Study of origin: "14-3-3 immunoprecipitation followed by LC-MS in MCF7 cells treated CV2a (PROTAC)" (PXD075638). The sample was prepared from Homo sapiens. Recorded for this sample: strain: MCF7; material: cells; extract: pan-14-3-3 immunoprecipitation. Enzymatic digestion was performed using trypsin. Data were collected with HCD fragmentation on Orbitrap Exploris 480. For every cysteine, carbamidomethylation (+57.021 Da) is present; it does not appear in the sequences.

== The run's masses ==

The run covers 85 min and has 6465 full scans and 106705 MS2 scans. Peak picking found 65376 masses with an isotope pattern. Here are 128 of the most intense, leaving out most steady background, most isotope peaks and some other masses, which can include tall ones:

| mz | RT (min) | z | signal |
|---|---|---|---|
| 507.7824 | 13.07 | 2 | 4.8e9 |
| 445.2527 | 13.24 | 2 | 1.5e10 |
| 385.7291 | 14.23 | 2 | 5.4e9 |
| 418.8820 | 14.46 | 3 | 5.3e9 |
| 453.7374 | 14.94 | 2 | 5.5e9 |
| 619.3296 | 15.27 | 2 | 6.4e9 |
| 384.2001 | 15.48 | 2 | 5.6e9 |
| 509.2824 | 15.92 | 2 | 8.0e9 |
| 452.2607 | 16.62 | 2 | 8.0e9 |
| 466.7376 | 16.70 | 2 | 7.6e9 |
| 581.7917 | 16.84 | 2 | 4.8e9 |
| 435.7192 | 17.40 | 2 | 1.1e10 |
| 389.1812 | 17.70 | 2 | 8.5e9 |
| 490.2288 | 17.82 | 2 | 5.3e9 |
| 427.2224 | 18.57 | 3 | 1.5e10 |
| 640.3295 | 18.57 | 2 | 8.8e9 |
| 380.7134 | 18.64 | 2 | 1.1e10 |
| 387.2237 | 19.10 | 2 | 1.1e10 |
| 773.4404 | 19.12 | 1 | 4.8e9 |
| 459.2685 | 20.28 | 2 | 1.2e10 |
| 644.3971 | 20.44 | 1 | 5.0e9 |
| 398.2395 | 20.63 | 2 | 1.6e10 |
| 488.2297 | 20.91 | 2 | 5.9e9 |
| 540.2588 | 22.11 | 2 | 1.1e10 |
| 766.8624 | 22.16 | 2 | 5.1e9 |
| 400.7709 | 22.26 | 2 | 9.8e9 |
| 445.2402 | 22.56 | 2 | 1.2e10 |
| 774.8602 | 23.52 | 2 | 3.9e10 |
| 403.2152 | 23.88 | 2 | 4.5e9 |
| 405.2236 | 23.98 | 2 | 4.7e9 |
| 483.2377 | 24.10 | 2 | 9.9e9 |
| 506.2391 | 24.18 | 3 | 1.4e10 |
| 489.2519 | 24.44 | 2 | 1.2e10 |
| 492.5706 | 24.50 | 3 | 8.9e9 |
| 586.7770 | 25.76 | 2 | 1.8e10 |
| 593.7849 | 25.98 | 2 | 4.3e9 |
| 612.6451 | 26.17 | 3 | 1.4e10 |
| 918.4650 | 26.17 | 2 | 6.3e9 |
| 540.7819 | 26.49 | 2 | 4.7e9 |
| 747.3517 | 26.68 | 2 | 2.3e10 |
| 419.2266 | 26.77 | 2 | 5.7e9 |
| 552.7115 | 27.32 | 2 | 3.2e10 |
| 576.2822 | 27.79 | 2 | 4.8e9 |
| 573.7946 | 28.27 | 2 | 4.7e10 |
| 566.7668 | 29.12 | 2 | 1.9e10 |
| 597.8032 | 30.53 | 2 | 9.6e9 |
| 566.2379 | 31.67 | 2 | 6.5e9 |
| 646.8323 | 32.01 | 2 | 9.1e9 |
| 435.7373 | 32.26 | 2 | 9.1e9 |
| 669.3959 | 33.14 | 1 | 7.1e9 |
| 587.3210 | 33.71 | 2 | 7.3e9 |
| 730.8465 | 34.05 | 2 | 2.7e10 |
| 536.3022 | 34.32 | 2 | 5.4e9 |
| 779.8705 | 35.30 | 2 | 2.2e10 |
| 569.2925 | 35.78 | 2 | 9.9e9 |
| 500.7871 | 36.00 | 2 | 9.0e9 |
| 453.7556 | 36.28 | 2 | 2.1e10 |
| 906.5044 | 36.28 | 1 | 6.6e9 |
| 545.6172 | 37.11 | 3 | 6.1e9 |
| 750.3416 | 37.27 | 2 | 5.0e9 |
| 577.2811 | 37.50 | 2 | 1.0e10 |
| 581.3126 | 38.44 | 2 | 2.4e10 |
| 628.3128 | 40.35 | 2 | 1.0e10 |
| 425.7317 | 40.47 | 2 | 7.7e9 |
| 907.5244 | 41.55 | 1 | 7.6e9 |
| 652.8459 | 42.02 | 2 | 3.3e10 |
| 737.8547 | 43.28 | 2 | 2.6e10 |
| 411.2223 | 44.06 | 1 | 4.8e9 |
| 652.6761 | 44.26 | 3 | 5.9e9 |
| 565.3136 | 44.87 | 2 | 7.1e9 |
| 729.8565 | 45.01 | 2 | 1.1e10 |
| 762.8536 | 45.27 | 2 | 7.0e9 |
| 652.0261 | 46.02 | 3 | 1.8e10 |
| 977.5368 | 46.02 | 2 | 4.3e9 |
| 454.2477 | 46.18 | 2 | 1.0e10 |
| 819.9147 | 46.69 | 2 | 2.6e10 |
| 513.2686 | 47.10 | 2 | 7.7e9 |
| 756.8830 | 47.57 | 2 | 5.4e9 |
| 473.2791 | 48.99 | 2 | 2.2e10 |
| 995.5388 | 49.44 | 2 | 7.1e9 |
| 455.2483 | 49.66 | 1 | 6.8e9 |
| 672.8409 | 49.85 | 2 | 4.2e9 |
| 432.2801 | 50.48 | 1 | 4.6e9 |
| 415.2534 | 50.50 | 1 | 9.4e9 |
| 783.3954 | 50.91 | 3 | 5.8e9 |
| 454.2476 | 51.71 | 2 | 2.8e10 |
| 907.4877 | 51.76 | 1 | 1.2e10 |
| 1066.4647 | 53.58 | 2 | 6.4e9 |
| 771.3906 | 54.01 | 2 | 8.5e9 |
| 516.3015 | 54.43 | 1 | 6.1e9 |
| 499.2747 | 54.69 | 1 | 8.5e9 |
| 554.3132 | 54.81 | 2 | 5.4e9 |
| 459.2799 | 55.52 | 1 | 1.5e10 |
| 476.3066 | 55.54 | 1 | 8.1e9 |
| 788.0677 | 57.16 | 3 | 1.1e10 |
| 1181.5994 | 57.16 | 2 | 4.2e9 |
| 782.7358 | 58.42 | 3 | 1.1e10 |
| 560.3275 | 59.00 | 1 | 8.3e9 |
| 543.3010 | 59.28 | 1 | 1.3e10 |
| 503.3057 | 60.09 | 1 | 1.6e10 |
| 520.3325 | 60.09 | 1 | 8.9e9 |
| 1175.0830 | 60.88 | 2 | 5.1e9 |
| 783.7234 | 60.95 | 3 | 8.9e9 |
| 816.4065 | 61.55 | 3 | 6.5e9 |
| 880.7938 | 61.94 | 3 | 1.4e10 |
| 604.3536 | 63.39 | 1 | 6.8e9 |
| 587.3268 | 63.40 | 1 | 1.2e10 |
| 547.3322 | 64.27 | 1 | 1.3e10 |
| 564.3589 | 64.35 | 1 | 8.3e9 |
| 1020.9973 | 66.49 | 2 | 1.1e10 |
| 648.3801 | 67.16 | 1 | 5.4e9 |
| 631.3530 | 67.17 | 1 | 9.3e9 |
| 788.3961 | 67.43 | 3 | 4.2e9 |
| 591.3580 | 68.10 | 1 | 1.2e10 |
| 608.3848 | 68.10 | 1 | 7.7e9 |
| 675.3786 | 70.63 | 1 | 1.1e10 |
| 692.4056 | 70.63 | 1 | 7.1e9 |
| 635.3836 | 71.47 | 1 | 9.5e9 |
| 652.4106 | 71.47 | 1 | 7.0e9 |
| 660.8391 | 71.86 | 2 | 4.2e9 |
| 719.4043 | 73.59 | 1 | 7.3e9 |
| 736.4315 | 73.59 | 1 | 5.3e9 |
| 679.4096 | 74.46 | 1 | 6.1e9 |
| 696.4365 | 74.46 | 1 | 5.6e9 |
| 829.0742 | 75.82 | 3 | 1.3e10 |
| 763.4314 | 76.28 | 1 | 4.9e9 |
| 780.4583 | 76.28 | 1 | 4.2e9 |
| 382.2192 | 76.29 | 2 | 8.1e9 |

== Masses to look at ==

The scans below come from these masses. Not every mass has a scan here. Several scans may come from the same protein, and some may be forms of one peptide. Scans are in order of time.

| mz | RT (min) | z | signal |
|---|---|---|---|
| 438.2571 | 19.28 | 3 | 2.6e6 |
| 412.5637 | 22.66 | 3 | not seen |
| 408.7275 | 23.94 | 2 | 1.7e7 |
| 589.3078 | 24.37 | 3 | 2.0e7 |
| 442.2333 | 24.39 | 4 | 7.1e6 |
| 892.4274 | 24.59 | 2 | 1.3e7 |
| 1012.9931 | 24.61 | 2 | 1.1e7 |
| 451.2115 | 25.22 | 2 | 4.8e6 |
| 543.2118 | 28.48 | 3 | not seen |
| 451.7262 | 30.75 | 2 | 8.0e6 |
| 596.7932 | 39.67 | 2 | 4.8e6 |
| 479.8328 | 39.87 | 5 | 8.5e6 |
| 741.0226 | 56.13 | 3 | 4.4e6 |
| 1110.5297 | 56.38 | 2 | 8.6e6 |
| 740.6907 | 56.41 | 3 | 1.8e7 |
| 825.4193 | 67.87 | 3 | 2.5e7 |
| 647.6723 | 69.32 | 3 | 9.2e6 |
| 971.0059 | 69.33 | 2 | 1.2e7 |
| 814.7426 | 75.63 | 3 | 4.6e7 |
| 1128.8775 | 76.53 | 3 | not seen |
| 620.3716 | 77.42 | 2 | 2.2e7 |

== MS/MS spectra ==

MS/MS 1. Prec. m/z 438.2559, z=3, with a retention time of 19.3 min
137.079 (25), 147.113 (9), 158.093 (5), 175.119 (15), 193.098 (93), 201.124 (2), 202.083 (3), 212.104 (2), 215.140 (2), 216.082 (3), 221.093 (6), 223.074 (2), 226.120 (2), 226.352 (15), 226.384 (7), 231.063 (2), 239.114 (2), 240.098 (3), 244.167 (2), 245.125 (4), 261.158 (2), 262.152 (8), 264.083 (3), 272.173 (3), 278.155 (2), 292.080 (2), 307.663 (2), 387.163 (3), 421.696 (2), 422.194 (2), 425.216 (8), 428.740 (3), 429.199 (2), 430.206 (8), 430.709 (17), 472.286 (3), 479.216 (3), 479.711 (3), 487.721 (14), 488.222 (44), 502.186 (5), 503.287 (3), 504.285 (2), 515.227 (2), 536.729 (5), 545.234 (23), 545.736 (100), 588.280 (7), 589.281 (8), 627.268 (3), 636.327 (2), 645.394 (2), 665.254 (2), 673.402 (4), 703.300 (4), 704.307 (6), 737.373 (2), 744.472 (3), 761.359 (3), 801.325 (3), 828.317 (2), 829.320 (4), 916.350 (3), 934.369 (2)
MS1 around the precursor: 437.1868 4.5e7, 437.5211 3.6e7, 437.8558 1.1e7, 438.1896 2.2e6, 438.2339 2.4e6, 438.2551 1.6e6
Proposed sequence: QQIAQVEQLKK [high, 90%]
From: Centrosomal protein of 95 kDa (CEP95, Q96GE4)
Peak annotations:
y1: 147.113
y5: 645.394
y6: 744.472
y8++: 472.286
b2-H2O: 239.114
b2-NH3: 240.098

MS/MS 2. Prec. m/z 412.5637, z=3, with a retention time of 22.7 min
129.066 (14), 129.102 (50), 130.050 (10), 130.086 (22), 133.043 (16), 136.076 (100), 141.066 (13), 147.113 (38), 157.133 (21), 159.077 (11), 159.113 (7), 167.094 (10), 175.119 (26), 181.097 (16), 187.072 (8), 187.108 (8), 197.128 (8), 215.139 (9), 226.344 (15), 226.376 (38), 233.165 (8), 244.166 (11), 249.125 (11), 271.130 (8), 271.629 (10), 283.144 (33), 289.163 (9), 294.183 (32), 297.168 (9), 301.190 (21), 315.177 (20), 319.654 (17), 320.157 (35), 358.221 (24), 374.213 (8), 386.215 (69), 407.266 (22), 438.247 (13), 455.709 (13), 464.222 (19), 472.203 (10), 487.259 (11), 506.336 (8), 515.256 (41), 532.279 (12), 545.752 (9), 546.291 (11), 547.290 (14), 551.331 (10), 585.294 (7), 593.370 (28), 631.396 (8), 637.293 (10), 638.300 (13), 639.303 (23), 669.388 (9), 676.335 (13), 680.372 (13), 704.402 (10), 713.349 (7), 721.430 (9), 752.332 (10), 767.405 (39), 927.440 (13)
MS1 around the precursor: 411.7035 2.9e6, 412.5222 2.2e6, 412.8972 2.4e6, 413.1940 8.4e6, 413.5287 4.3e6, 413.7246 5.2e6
Proposed sequence: RASAEQSVLFK [very high, 99%]
From: Beta/gamma crystallin domain-containing protein 1 (CRYBG1, Q9Y4K1)
Peak annotations:
y1: 147.113
y2: 294.183
y3: 407.266
y4: 506.336
y5: 593.370
y6: 721.430
b3: 315.177
b4: 386.215
b5: 515.256
y1-H2O: 129.102
y1-NH3: 130.086
y6-NH3: 704.402
b3-H2O: 297.168
b5-H2O++: 249.125
a4: 358.221
Likely interfering peptide: FYCSELHGPK (3+, m/z 413.19): y2 244.166, y3 301.190, y4 438.247, y5 551.331, y6 680.372, y7 767.405, y8 927.440

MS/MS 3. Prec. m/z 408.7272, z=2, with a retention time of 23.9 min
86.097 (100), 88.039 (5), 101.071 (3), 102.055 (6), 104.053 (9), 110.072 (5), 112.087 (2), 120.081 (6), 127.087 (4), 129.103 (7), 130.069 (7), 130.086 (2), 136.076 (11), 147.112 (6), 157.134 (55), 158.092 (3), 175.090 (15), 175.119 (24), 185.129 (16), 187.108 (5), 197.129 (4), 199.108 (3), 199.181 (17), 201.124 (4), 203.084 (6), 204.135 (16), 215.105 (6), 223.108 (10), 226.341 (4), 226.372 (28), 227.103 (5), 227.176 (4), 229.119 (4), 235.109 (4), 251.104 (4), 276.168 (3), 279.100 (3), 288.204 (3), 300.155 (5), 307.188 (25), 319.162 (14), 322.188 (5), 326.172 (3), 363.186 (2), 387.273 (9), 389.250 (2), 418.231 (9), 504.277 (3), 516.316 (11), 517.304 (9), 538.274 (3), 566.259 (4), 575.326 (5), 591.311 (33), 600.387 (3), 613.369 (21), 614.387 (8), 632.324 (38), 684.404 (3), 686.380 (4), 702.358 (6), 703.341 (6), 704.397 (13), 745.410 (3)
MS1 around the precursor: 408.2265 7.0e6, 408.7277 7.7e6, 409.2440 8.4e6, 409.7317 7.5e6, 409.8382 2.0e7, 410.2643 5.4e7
Proposed sequence: ALDVVDGK [very high, 99%]
From: Beta/gamma crystallin domain-containing protein 1 (CRYBG1, Q9Y4K1)
Peak annotations:
y1: 147.112
y2: 204.135
y3: 319.162
y4: 418.231
y5: 517.304
y6: 632.324
y7: 745.410
b2: 185.129
b3: 300.155
y1-H2O: 129.103
y1-NH3: 130.086
y2-NH3: 187.108
a2: 157.134
internal LD-CO: 201.124
internal DV: 215.105
internal LD: 229.119
L/I immonium: 86.097
D immonium: 88.039

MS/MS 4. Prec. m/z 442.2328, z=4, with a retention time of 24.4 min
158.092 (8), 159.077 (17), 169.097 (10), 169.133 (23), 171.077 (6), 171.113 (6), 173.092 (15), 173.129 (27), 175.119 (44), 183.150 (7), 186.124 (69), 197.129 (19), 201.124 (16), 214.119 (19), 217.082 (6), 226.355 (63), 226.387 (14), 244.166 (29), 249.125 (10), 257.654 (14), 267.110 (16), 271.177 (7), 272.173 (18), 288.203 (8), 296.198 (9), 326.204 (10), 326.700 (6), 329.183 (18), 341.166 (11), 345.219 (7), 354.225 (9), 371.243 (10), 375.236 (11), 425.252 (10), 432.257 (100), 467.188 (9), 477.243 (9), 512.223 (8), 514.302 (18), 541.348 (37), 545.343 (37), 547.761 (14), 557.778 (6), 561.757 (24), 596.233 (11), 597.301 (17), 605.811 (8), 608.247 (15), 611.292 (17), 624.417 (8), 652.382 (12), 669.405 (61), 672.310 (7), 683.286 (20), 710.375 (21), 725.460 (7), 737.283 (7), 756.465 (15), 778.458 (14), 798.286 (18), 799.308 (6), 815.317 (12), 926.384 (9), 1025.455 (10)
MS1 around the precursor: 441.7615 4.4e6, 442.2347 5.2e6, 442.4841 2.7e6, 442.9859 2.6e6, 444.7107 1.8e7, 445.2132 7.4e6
Proposed sequence: HEEAESDKPVVIGSIR [very high, 99%]
From: Beta/gamma crystallin domain-containing protein 1 (CRYBG1, Q9Y4K1)
Peak annotations:
y1: 175.119
y2: 288.203
y3: 375.236
y4: 432.257
y5: 545.343
b2: 267.110
b4: 467.188
b5: 596.233
b7: 798.286
b8: 926.384
b9++: 512.223
b10++: 561.757
b11++: 611.292
y1-NH3: 158.092
y2-NH3: 271.177
internal PVV: 296.198

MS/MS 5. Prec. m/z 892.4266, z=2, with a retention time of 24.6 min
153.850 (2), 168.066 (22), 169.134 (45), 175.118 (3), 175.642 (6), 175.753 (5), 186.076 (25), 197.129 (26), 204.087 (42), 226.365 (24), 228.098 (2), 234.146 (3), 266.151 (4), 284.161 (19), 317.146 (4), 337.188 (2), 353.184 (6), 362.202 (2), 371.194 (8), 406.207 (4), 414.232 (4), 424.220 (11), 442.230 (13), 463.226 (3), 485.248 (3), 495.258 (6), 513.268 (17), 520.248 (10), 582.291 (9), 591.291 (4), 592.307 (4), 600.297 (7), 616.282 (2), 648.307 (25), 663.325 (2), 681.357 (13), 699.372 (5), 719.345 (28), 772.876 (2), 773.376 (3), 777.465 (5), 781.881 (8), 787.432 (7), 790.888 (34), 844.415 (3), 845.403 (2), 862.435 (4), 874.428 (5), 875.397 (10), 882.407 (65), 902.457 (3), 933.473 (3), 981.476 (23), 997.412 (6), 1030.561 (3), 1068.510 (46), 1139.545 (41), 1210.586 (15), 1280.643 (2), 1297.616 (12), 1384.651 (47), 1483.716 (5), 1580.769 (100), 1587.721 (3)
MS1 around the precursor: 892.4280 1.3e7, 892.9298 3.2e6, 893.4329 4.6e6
Proposed sequence: TASDESYKDPTNIQSK [very low, 35%]
From: Spectrin alpha chain, non-erythrocytic 1 (SPTAN1, Q13813), if the peptide is right
Peak annotations:
y2: 234.146
y3: 362.202
y7: 787.432
y8: 902.457
y9: 1030.561
y11: 1280.643
b9: 997.412

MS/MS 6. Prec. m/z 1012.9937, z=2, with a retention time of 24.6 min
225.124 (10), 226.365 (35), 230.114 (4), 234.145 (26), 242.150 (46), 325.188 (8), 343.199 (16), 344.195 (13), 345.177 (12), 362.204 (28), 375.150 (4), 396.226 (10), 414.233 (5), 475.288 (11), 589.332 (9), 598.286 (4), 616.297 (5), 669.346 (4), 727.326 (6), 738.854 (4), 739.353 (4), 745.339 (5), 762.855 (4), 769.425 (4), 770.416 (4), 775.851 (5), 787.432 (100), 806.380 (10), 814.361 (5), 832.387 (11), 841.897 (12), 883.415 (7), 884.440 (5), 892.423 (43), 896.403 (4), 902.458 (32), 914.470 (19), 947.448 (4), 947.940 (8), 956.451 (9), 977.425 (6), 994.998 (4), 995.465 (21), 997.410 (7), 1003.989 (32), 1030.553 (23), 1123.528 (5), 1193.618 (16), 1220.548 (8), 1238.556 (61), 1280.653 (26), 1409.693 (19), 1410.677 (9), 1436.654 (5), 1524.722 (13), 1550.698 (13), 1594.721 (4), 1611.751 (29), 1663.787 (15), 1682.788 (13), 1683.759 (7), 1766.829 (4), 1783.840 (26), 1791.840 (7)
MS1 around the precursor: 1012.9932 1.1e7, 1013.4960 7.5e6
Proposed sequence: LQTASDESYKDPTNIQSK [very high, 99%]
From: Spectrin alpha chain, non-erythrocytic 1 (SPTAN1, Q13813)
Peak annotations:
y2: 234.145
y3: 362.204
y4: 475.288
y5: 589.332
y7: 787.432
y8: 902.458
y9: 1030.553
y10: 1193.618
y11: 1280.653
y12: 1409.693
y13: 1524.722
y14: 1611.751
y14++: 806.380
y15: 1682.788
y15++: 841.897
y16: 1783.840
y16++: 892.423
y17++: 956.451
b2: 242.150
b3: 343.199
b4: 414.233
b6: 616.297
b7: 745.339
b10: 1123.528
b11: 1238.556
b13: 1436.654
b14: 1550.698
b14++: 775.851
b15: 1663.787
b16: 1791.840
y3-H2O: 344.195
y3-NH3: 345.177
y7-H2O: 769.425
y14-NH3: 1594.721
y16-H2O++: 883.415
y17-H2O++: 947.448
y17-NH3++: 947.940
b2-NH3: 225.124
b3-H2O: 325.188
b4-H2O: 396.226
b6-H2O: 598.286
b7-H2O: 727.326
b8-H2O: 814.361
b9-H2O: 977.425
b11-H2O: 1220.548
precursor-H2O++: 1003.989
internal QT: 230.114
internal TASD: 375.150

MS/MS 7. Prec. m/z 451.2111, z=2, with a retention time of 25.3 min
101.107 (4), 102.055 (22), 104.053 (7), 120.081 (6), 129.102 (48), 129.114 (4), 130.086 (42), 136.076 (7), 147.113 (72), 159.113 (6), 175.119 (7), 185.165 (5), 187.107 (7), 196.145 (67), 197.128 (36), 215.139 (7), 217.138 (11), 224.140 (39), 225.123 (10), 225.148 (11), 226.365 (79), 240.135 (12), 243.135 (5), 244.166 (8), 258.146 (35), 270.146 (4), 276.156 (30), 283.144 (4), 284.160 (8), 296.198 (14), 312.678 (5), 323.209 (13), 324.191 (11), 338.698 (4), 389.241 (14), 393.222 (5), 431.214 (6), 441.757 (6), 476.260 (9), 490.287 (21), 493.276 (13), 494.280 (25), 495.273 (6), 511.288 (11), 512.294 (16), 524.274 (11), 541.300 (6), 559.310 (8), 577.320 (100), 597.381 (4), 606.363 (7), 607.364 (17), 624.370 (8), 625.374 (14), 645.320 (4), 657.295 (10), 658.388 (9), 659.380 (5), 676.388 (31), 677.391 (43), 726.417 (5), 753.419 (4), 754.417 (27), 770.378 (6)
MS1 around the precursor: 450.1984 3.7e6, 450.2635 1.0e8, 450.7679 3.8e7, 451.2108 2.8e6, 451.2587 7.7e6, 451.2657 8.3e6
Proposed sequence: MIMYSEK [high, 95%]
From: Beta/gamma crystallin domain-containing protein 1 (CRYBG1, Q9Y4K1)
Peak annotations:
y1: 147.113
y2: 276.156
y5: 657.295
y6: 770.378
y1-H2O: 129.102
y1-NH3: 130.086
y2-H2O: 258.146
a2: 217.138
K immonium: 101.107
E immonium: 102.055
M immonium: 104.053
Y immonium: 136.076

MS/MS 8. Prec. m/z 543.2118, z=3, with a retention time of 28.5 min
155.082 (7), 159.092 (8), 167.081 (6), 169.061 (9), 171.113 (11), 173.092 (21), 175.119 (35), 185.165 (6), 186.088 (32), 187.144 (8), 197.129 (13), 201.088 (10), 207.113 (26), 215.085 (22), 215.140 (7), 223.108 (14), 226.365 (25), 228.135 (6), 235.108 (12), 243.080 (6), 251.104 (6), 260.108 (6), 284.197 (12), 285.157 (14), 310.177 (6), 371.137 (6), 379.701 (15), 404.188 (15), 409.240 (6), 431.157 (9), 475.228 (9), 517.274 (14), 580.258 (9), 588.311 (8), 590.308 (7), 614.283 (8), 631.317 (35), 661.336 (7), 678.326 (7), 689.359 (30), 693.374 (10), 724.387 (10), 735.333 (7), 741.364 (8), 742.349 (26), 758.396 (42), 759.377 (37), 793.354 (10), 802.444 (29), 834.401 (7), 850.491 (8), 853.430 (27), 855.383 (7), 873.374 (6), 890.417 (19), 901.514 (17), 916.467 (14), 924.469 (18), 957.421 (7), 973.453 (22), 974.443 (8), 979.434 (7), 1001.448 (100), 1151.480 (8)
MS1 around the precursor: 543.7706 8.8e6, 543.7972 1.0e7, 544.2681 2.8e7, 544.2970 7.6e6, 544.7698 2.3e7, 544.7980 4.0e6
Proposed sequence: AEDCGDWDDMEKR picked at isotope +1 [high, 85%]
From: Beta/gamma crystallin domain-containing protein 1 (CRYBG1, Q9Y4K1)
Peak annotations:
y1: 175.119
y5: 678.326
y6: 793.354
y7: 979.434
y9: 1151.480
b2: 201.088
a2: 173.092
W immonium: 159.092

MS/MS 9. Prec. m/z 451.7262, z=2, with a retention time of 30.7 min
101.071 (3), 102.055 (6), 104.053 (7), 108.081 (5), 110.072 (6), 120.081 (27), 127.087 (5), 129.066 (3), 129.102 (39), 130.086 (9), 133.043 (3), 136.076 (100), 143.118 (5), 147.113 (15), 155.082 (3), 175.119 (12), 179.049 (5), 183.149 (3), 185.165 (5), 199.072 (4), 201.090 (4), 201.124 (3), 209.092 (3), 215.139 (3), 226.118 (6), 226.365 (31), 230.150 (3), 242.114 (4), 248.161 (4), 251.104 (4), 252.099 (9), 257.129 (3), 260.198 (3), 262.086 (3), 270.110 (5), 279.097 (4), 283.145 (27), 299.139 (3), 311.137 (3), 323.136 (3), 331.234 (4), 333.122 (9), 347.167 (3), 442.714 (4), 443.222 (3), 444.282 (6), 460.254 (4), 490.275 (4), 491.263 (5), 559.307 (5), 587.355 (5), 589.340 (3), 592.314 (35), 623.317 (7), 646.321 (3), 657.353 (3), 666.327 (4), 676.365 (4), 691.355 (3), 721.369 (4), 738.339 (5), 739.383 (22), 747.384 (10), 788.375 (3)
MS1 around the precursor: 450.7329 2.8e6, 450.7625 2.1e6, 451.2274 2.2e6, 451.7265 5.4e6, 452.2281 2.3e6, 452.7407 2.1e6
Proposed sequence: YFTCALK [very high, 99%]
From: Ubiquitin carboxyl-terminal hydrolase CYLD (CYLD, Q9NQC7)
Peak annotations:
y1: 147.113
y2: 260.198
y3: 331.234
y4: 491.263
y5: 592.314
y6: 739.383
b2: 311.137
y1-H2O: 129.102
y1-NH3: 130.086
y6-H2O: 721.369
a2: 283.145
internal TC: 262.086
internal TCA: 333.122
F immonium: 120.081
C(cam) immonium: 133.043
Y immonium: 136.076

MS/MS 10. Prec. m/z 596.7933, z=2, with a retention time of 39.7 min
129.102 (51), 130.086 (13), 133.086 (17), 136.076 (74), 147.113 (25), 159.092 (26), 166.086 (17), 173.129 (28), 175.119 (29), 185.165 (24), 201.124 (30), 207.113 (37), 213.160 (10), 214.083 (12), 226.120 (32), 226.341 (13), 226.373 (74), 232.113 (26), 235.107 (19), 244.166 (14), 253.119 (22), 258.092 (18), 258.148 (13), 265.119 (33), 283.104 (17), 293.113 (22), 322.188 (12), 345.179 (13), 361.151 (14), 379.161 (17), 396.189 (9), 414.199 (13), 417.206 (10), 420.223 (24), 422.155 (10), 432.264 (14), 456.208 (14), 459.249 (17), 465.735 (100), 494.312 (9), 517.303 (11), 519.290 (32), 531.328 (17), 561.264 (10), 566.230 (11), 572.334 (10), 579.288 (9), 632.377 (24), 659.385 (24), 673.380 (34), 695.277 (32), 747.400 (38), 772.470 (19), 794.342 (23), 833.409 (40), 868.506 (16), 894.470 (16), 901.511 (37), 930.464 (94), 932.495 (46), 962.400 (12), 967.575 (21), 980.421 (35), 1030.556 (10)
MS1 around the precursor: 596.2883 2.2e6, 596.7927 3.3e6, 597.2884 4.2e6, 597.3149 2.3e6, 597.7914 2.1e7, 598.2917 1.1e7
Proposed sequence: LVWVECGSSR [high, 90%] / GGFPCTLHFR picked at isotope +1 [very low, 5%]
From: Caspase recruitment domain-containing protein 10 (CARD10, Q9BWT7)
Peak annotations for the leading candidate:
y1: 175.119
y5: 566.230
y6: 695.277
y7: 794.342
y8: 980.421
b2: 213.160
y8-H2O: 962.400
a2: 185.165
W immonium: 159.092
Likely interfering peptide: YEELQVTVGR (2+, m/z 597.31): b2 293.113, b3 422.155, y6 659.385, y7 772.470, y8 901.511, y9 1030.556

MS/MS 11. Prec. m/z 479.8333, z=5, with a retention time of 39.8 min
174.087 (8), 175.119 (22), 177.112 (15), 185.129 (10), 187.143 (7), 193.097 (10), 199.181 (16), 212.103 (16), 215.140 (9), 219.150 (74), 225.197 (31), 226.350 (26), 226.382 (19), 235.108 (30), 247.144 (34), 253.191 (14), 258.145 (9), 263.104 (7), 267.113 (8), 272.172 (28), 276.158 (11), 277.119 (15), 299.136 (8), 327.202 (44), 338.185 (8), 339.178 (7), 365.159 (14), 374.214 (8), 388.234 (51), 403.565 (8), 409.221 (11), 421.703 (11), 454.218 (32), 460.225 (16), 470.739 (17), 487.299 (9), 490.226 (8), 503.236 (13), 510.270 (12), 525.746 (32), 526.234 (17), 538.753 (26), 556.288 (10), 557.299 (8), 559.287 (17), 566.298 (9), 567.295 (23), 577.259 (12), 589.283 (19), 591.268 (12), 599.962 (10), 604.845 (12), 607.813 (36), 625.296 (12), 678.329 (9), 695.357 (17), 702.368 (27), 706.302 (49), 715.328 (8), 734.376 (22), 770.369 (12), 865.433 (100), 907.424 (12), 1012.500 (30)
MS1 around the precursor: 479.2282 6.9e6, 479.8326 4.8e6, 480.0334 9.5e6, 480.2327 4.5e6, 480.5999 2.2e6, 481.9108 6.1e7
Proposed sequence: MPNSPAPHFAMPPIHEDHLEK [high, 90%]
From: Beta/gamma crystallin domain-containing protein 1 (CRYBG1, Q9Y4K1)
Peak annotations:
y2: 276.158
y6: 770.369
y7: 907.424
y7++: 454.218
y9++: 559.287
y10++: 607.813
y15+++: 599.962
b9++: 490.226
b10++: 525.746
b11++: 591.268
y2-H2O: 258.145

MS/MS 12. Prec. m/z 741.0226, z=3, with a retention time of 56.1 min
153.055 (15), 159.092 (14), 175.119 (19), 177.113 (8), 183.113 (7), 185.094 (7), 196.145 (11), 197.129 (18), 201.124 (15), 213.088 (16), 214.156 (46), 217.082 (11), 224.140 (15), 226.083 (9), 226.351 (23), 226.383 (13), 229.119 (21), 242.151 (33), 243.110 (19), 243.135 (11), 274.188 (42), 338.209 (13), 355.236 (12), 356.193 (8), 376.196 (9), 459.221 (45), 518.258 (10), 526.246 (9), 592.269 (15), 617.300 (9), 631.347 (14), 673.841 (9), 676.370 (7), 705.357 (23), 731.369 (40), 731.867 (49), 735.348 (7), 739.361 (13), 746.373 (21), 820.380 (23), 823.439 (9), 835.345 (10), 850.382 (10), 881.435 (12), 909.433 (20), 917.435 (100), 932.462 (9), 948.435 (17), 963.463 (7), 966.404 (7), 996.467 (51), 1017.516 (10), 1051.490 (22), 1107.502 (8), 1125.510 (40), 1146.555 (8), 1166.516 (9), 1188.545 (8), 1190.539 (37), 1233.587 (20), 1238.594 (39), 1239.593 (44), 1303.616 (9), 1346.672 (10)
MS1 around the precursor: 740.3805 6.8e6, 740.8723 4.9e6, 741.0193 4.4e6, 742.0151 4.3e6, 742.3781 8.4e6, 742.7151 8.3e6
Proposed sequence: LDETGNLMISEGHFASETIR picked at isotope +1 [moderate, 70%] / LDETGN[Deamidated]LMISEGHFASETIR [very low, 15%]
From: Spectrin alpha chain, non-erythrocytic 1 (SPTAN1, Q13813)
Peak annotations for the leading candidate:
y1: 175.119
y6: 676.370
y7: 823.439
y9: 1017.516
y10: 1146.555
y11: 1233.587
y11++: 617.300
y12: 1346.672
y12++: 673.841
y13++: 739.361
y16++: 881.435
b2: 229.119
a2: 201.124
Likely interfering peptide: NQLAEKDEFDIPDLTDNSR (3+, m/z 740.69): b2 243.110, b3 356.193, y3 376.196, y5 592.269, y6 705.357, y7 820.380, y8 917.435, b10 1190.539, b11 1303.616

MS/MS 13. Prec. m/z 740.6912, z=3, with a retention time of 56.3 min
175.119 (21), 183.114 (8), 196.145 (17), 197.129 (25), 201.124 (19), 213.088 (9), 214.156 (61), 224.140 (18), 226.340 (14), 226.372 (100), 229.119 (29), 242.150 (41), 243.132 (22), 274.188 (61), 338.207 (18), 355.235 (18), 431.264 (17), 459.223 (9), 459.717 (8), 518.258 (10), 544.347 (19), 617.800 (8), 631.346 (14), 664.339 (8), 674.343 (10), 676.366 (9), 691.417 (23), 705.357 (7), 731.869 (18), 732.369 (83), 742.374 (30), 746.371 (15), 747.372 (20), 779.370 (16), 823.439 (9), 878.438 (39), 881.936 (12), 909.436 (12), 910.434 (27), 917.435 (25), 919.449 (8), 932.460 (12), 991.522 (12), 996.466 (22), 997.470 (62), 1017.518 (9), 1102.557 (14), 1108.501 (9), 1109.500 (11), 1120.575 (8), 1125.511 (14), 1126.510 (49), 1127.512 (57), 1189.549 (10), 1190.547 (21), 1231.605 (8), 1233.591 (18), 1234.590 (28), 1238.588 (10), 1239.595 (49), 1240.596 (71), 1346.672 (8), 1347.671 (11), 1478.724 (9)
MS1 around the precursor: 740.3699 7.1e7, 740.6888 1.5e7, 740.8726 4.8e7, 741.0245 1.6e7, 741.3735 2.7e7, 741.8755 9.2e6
Proposed sequence: LDETGNLMISEGHFASETIR [high, 90%]
From: Spectrin alpha chain, non-erythrocytic 1 (SPTAN1, Q13813)
Peak annotations:
y1: 175.119
y6: 676.366
y7: 823.439
y9: 1017.518
y11: 1233.591
y12: 1346.672
b2: 229.119
a2: 201.124
y12 isotope: 1347.671
Likely interfering peptide: QLLESYDIEDVR (2+, m/z 740.37): b2 242.150, y2 274.188, b3 355.235, y4 518.258, y5 631.346, y6 746.371, y7 909.436, y8 996.466, y9 1125.511, y10 1238.588

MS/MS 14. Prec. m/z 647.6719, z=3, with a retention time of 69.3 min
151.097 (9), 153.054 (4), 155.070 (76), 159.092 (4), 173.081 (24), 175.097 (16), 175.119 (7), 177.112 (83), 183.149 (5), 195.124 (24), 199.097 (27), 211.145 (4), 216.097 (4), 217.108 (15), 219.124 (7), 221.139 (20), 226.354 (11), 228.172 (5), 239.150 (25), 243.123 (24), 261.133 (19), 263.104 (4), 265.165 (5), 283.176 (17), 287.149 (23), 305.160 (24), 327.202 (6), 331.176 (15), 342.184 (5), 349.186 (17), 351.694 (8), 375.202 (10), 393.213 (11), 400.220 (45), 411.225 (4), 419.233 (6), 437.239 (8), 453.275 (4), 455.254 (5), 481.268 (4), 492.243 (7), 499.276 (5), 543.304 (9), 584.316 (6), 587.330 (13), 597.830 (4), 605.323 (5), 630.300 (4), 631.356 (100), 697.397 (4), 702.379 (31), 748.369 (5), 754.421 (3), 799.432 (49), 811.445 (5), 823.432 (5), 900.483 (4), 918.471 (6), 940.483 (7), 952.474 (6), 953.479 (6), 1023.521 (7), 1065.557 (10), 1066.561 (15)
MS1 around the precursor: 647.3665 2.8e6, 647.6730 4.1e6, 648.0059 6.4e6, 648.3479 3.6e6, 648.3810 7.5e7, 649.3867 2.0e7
Proposed sequence: MPLLELGGETTPPLSTER [very high, 99%]
From: Beta/gamma crystallin domain-containing protein 1 (CRYBG1, Q9Y4K1)
Peak annotations:
y1: 175.119
y4: 492.243
y5: 605.323
y6: 702.379
y6++: 351.694
y7: 799.432
y7++: 400.220
y8: 900.483
b3: 342.184
b5: 584.316
b6: 697.397
b7: 754.421
b8: 811.445
b9: 940.483
b10-H2O: 1023.521
internal PLLE: 453.275

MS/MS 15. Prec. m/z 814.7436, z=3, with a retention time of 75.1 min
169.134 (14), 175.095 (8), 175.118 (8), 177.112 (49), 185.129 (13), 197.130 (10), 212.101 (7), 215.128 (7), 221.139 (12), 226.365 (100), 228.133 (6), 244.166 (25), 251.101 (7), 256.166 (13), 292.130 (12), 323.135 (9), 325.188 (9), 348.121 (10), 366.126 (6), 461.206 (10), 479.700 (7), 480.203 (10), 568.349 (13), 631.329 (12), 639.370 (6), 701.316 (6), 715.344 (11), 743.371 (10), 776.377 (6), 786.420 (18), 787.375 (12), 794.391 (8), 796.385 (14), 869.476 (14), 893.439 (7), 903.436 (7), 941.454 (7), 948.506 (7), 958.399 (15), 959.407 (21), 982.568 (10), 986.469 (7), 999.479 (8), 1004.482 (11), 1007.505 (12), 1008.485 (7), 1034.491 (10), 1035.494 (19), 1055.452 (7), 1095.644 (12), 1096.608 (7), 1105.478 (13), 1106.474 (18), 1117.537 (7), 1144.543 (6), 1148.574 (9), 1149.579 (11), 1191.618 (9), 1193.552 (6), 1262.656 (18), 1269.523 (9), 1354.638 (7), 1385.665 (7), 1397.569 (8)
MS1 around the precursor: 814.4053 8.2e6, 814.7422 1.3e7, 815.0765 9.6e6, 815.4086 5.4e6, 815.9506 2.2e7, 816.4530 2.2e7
Proposed sequence: no reliable match

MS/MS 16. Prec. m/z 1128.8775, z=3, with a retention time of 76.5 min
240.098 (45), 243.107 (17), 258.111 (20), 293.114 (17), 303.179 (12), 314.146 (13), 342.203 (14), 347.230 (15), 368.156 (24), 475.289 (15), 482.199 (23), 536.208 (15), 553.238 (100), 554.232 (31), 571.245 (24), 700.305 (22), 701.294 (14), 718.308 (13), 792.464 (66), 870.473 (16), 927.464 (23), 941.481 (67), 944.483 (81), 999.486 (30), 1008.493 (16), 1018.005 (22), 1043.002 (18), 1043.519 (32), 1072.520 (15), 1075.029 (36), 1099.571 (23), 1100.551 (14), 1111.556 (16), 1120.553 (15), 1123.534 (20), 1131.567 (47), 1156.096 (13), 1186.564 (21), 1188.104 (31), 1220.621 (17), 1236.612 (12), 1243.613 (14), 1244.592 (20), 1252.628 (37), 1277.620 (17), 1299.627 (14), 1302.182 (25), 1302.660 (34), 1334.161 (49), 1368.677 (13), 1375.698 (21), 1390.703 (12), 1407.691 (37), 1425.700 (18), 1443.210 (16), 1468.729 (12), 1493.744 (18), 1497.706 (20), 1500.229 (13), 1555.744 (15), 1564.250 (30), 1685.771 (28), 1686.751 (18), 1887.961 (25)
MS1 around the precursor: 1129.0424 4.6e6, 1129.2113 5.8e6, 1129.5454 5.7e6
Proposed sequence: EQQNAFYEILNM[Oxidation]PNLNEEQRNGFIQSLK picked at isotope +1 [high, 90%]
From: Immunoglobulin G-binding protein A (spa, P38507, Staphylococcus aureus), a common contaminant
Peak annotations:
y3: 347.230
y4: 475.289
y7: 792.464
b2: 258.111
b5: 571.245
b6: 718.308
b10: 1236.612
y11-NH3: 1302.660
y17-H2O++: 1008.493
y21-NH3++: 1243.613
b2-H2O: 240.098
b3-H2O: 368.156
b4-H2O: 482.199
b5-H2O: 553.238
b6-H2O: 700.305
b6-NH3: 701.294
internal QNA: 314.146

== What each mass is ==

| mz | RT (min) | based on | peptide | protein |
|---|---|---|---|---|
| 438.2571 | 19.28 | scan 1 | QQIAQVEQLKK | CEP95 |
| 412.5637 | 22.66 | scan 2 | RASAEQSVLFK | CRYBG1 |
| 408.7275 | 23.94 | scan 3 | ALDVVDGK | CRYBG1 |
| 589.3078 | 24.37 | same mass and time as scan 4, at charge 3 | HEEAESDKPVVIGSIR | CRYBG1 |
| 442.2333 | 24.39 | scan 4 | HEEAESDKPVVIGSIR | CRYBG1 |
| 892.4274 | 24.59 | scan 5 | TASDESYKDPTNIQSK (only a guess) | SPTAN1, if the peptide is right |
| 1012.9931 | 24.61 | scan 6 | LQTASDESYKDPTNIQSK | SPTAN1 |
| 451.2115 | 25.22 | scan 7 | MIMYSEK | CRYBG1 |
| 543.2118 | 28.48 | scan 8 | AEDCGDWDDMEKR picked at isotope +1 | CRYBG1 |
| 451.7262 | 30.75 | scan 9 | YFTCALK | CYLD |
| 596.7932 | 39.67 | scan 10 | LVWVECGSSR | CARD10 |
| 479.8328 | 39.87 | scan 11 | MPNSPAPHFAMPPIHEDHLEK | CRYBG1 |
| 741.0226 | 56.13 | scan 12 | LDETGNLMISEGHFASETIR picked at isotope +1 (uncertain) | SPTAN1 |
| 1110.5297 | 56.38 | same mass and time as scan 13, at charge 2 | LDETGNLMISEGHFASETIR | SPTAN1 |
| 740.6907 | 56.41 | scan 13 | LDETGNLMISEGHFASETIR | SPTAN1 |
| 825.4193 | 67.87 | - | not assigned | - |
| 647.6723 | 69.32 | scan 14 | MPLLELGGETTPPLSTER | CRYBG1 |
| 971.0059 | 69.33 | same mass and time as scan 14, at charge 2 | MPLLELGGETTPPLSTER | CRYBG1 |
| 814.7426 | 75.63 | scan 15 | not assigned | - |
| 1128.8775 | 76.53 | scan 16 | EQQNAFYEILNM[Oxidation]PNLNEEQRNGFIQSLK picked at isotope +1 | spa of Staphylococcus aureus, a contaminant |
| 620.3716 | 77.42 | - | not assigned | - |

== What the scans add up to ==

- Scans 2, 3, 4, 7, 8, 11 and 14: 7 peptides of Beta/gamma crystallin domain-containing protein 1 (CRYBG1, Q9Y4K1). These scans cover residues 59-66, 400-412, 923-940, 1130-1150, 1191-1201, 1507-1522 and 1729-1735 of its 2131 residues.
- Scans 6, 12 and 13: 2 peptides of Spectrin alpha chain, non-erythrocytic 1 (SPTAN1, Q13813). These scans cover residues 102-121 and 1571-1588 of its 2472 residues. Scan 5 may belong here too.